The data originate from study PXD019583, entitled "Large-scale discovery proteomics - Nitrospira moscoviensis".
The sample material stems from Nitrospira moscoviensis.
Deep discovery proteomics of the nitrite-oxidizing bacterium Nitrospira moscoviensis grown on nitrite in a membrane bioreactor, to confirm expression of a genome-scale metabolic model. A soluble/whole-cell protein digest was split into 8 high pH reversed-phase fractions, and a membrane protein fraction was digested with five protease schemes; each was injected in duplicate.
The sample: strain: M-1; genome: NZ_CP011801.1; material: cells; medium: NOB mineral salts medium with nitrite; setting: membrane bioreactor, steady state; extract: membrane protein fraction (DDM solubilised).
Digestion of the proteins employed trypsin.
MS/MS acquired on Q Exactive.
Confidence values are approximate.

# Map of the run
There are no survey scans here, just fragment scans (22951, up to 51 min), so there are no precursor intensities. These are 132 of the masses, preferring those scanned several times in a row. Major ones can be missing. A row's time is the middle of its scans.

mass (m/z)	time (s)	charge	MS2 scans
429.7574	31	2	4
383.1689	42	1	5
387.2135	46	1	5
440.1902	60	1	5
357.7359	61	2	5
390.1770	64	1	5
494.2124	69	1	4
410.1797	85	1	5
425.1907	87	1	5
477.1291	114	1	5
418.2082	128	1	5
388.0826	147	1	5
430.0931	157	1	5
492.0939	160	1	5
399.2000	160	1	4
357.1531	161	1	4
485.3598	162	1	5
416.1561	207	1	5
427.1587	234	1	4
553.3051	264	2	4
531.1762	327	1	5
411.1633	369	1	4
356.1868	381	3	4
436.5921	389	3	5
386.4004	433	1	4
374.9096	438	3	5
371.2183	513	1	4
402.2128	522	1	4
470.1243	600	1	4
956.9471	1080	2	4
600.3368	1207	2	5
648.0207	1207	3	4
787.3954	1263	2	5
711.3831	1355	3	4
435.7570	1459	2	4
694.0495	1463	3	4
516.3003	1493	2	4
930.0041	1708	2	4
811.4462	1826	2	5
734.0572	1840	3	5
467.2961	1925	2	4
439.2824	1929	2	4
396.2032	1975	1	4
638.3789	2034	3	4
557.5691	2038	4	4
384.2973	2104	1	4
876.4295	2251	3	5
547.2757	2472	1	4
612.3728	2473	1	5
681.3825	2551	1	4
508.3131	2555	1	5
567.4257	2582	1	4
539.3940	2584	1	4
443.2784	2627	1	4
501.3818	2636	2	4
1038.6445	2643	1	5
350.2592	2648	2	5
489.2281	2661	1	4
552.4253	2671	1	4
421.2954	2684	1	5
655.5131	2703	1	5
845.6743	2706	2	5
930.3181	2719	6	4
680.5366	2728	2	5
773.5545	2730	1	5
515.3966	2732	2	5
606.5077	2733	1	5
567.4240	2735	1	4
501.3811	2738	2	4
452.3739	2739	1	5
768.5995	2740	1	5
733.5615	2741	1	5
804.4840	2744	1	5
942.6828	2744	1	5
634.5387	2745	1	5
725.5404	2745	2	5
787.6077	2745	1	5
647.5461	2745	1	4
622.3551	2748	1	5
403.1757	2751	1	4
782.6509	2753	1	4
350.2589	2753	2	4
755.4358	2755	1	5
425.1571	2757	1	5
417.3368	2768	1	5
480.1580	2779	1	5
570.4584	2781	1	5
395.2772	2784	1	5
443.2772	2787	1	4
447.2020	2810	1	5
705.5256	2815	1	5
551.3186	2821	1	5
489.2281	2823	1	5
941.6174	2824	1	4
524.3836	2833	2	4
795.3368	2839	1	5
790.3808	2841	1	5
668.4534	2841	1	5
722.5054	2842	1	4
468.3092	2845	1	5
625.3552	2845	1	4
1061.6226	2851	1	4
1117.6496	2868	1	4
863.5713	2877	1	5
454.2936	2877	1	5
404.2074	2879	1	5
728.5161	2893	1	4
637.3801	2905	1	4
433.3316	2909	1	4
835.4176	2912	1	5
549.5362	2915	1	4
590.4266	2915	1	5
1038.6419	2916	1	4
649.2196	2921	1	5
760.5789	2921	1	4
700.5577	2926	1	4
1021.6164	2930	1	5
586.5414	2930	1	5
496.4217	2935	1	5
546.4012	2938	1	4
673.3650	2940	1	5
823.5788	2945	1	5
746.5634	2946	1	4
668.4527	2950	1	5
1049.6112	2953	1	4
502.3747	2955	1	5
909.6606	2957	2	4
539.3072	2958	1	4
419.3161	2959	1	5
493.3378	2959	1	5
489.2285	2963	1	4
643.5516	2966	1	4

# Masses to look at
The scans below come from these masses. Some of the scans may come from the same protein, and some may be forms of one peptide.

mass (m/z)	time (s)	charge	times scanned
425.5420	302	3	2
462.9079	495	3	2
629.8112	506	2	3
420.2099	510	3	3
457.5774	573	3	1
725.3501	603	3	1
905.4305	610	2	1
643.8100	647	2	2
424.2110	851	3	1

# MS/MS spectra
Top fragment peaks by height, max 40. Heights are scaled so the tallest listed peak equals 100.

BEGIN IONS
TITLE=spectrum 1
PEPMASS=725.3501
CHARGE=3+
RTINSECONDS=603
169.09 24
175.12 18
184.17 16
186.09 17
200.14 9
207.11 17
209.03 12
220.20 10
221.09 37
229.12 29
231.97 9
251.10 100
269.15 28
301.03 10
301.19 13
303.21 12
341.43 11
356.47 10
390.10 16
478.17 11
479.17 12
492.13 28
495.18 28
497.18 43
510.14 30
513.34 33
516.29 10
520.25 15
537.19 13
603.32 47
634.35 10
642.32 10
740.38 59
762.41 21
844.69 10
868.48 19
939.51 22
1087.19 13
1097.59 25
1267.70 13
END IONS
Assigned peaks:
175.12  y1
516.29  y4
603.32  y5
740.38  y6
868.48  y7
939.51  y8
1097.59  y10
1267.70  y12
634.35  y12++
762.41  y15++
221.09  b2
537.19  b5
301.19  TAK internal
Interpretation: YGSNDNAGQGLGTAKHSNQVR, high

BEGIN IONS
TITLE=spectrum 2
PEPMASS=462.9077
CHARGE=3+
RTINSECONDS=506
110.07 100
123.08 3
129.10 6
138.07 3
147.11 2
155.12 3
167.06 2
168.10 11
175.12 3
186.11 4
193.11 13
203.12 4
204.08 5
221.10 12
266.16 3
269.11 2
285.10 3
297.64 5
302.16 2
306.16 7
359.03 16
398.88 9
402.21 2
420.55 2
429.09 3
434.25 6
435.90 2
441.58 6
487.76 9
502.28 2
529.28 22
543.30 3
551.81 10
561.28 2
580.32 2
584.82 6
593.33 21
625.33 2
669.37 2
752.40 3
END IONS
Assigned peaks:
147.11  y1
434.25  y3
502.28  y8++
551.81  y9++
625.33  y10++
285.10  b2
221.10  b4++
129.10  y1-H2O
543.30  y9-NH3++
593.33  y10-CH4SO++
441.58  precursor-CH4SO+++
110.07  Imm-H
Interpretation: HM[Oxidation]VGNRIEMRK, high

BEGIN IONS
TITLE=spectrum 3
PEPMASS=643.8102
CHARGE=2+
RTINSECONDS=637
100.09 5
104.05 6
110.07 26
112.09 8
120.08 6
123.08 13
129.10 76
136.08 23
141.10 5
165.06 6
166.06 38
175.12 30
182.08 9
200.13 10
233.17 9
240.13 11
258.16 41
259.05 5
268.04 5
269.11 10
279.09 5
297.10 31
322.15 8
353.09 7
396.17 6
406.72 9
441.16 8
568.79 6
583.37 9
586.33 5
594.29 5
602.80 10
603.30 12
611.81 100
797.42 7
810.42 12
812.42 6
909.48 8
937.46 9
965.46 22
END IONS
Assigned peaks:
175.12  y1
322.15  y2
166.06  b1
297.10  b2
396.17  b3
965.46  b8
258.16  y2-CH4SO
279.09  b2-H2O
269.11  a2
937.46  a8
611.81  precursor-CH4SO++
104.05  Imm-M
110.07  Imm-H
112.09  Imm-R-NH3
Interpretation: [Formyl]-HMVGNRIEM[Oxidation]R, fairly high

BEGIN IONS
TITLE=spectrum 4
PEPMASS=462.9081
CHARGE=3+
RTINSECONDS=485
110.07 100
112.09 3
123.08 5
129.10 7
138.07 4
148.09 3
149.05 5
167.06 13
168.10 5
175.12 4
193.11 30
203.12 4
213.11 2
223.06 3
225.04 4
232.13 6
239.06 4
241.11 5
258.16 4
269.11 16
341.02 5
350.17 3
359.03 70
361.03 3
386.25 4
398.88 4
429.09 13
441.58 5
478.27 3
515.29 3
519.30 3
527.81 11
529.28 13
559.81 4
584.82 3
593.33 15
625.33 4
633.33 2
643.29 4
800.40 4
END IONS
Assigned peaks:
559.81  y9++
625.33  y10++
269.11  b2
129.10  y1-H2O
386.25  y3-CH4SO
515.29  y4-CH4SO
527.81  y9-CH4SO++
593.33  y10-CH4SO++
350.17  b3-H2O
241.11  a2
441.58  precursor-CH4SO+++
110.07  Imm-H
112.09  Imm-R-NH3
Interpretation: HMVGNRIEM[Oxidation]RK, low

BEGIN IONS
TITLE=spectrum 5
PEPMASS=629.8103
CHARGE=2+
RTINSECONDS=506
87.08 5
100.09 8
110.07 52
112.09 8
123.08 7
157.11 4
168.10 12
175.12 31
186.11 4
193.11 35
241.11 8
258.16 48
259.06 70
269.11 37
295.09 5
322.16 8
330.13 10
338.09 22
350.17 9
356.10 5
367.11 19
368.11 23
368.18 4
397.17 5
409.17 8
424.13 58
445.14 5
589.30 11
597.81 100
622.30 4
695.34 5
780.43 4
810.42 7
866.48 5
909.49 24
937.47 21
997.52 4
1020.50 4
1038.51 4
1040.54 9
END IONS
Relative to scan 3, the neutral mass is about 28.00 Da lighter. Shared peaks include scan 3's y1 and y2. Shifted by that mass: scan 3's b2 to 269.11, b3 to 368.18, b8 to 937.47.
Assigned peaks:
175.12  y1
322.16  y2
269.11  b2
368.18  b3
695.34  b6
937.47  b8
157.11  y1-H2O
258.16  y2-CH4SO
350.17  b3-H2O
241.11  a2
597.81  precursor-CH4SO++
110.07  Imm-H
112.09  Imm-R-NH3
Interpretation: HMVGNRIEM[Oxidation]R, high

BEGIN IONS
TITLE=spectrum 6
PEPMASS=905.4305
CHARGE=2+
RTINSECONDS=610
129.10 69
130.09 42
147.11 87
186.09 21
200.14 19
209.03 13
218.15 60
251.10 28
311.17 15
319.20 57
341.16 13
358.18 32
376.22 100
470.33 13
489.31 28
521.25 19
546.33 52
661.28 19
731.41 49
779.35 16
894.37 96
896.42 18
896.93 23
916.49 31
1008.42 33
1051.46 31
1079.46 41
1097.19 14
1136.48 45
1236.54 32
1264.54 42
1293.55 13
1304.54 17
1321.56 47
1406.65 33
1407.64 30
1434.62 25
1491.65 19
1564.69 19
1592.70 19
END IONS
Assigned peaks:
147.11  y1
218.15  y2
319.20  y3
376.22  y4
489.31  y5
546.33  y6
731.41  y8
916.49  y10
358.18  b3
521.25  b4
779.35  b7
894.37  b8
1008.42  b9
1079.46  b10
1136.48  b11
1264.54  b12
1321.56  b13
661.28  b13++
1491.65  b15
1592.70  b16
129.10  y1-H2O
130.09  y1-NH3
200.14  y2-H2O
341.16  b3-NH3
1304.54  b13-NH3
1051.46  a10
1236.54  a12
896.93  precursor-NH3++
186.09  NA internal
Interpretation: SNRYGSNDNAGQGLGTAK, high

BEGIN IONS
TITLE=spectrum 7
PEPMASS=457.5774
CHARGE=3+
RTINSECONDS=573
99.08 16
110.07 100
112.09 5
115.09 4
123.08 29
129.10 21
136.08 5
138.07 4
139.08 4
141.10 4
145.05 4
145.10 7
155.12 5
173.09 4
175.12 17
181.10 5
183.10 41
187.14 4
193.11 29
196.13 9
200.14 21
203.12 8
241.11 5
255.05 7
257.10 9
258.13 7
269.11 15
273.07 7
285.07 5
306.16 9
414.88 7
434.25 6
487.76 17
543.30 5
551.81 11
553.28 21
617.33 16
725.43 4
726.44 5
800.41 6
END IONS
Relative to scan 2, this peptide measures about 15.99 Da lighter. The peaks in common include that scan's y3 and y9++. Moved by the same mass, divided by the ion's charge: that scan's b2 to 269.11, y10++ to 617.33.
Assigned peaks:
434.25  y3
551.81  y9++
617.33  y10++
269.11  b2
129.10  y1-H2O
543.30  y9-NH3++
241.11  a2
110.07  Imm-H
112.09  Imm-R-NH3
Interpretation: HMVGNRIEMRK, fairly high

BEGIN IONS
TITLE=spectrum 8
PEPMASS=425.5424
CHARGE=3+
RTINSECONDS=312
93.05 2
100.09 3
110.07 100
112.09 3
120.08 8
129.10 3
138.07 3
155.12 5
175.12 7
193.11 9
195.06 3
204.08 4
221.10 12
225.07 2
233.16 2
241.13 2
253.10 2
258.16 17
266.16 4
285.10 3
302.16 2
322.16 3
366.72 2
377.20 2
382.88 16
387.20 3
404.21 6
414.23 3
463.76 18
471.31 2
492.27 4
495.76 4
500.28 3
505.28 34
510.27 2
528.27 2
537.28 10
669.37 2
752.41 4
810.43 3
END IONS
Against scan 5, the neutral mass is about 16.00 Da heavier. Recurring here: scan 5's y1 and y2. Shifted by that mass: that scan's b2 to 285.10.
Assigned peaks:
175.12  y1
322.16  y2
495.76  y8++
285.10  b2
221.10  b4++
258.16  y2-CH4SO
387.20  y3-CH4SO
500.28  y4-CH4SO
463.76  y8-CH4SO++
404.21  precursor-CH4SO+++
110.07  Imm-H
112.09  Imm-R-NH3
Interpretation: HM[Oxidation]VGNRIEM[Oxidation]R, fairly high

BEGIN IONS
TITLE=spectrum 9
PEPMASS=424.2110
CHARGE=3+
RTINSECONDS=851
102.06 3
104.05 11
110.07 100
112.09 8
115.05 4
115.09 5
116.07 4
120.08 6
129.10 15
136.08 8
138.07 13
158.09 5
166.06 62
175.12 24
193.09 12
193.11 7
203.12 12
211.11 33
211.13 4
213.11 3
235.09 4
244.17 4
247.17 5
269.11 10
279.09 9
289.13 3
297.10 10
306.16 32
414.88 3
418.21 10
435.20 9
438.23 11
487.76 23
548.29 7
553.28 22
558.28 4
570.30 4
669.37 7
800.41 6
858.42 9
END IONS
Relative to scan 3, the neutral mass is about 15.99 Da lighter. Shared peaks include scan 3's b1, b2 and y1. Shifted by that mass: that scan's y2 to 306.16.
Assigned peaks:
175.12  y1
306.16  y2
435.20  y3
548.29  y4
438.23  y7++
487.76  y8++
553.28  y9++
166.06  b1
297.10  b2
158.09  y1-NH3
289.13  y2-NH3
858.42  y7-NH3
279.09  b2-H2O
138.07  a1
269.11  a2
418.21  precursor-H2O+++
102.06  Imm-E
104.05  Imm-M
110.07  Imm-H
112.09  Imm-R-NH3
Interpretation: [Formyl]-HMVGNRIEMR, fairly high

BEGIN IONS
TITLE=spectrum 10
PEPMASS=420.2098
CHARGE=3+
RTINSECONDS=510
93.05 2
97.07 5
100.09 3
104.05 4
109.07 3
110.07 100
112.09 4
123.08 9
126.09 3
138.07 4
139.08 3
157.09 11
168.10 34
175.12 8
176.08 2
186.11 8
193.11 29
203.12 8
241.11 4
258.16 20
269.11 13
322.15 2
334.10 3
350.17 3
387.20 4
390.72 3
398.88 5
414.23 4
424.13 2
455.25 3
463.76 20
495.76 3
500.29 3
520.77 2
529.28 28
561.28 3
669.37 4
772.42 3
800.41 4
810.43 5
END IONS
The same neutral mass as scan 5, at another charge and at about the same time. Shared peaks include scan 5's b2, y1 and y2.
Assigned peaks:
175.12  y1
322.15  y2
495.76  y8++
561.28  y9++
269.11  b2
258.16  y2-CH4SO
387.20  y3-CH4SO
500.29  y4-CH4SO
463.76  y8-CH4SO++
529.28  y9-CH4SO++
350.17  b3-H2O
241.11  a2
398.88  precursor-CH4SO+++
104.05  Imm-M
110.07  Imm-H
112.09  Imm-R-NH3
Interpretation: HMVGNRIEM[Oxidation]R, fairly high

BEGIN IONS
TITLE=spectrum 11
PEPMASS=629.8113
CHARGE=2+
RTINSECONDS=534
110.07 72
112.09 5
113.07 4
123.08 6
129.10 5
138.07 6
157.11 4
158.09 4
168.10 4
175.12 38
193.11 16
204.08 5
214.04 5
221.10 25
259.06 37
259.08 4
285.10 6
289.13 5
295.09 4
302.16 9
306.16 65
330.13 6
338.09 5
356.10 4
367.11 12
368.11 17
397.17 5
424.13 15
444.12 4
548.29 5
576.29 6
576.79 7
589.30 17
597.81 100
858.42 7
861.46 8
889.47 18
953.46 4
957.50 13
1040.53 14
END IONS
Relative to scan 8, the neutral mass is about 16.00 Da lighter. The peaks in common include that scan's b2 and y1. Shifted by that mass: scan 8's y2 to 306.16.
Assigned peaks:
175.12  y1
306.16  y2
548.29  y4
285.10  b2
953.46  b8
157.11  y1-H2O
158.09  y1-NH3
289.13  y2-NH3
957.50  y8-NH3
221.10  b2-CH4SO
889.47  b8-CH4SO
597.81  precursor-CH4SO++
110.07  Imm-H
112.09  Imm-R-NH3
Interpretation: HM[Oxidation]VGNRIEMR, fairly high

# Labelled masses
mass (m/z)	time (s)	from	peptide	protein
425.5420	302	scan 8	HM[Oxidation]VGNRIEM[Oxidation]R	Alginate export domain-containing protein (A0A0K2GIM6)
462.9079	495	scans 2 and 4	HM[Oxidation]VGNRIEMRK	Alginate export domain-containing protein (A0A0K2GIM6)
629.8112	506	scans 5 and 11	HMVGNRIEM[Oxidation]R	Alginate export domain-containing protein (A0A0K2GIM6)
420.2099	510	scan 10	HMVGNRIEM[Oxidation]R	Alginate export domain-containing protein (A0A0K2GIM6)
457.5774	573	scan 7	HMVGNRIEMRK	Alginate export domain-containing protein (A0A0K2GIM6)
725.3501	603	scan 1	YGSNDNAGQGLGTAKHSNQVR	Alginate export domain-containing protein (A0A0K2GIM6)
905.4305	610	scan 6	SNRYGSNDNAGQGLGTAK	Alginate export domain-containing protein (A0A0K2GIM6)
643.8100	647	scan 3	[Formyl]-HMVGNRIEM[Oxidation]R	Alginate export domain-containing protein (A0A0K2GIM6)
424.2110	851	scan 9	[Formyl]-HMVGNRIEMR	Alginate export domain-containing protein (A0A0K2GIM6)

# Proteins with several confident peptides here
- Scans 1, 2, 3, 5, 6, 7, 8, 9, 10 and 11: 4 peptides of Alginate export domain-containing protein (NITMOv2_4425, A0A0K2GIM6). These scans cover residues 320-354 of its 568 residues. Scan 4 may belong here too.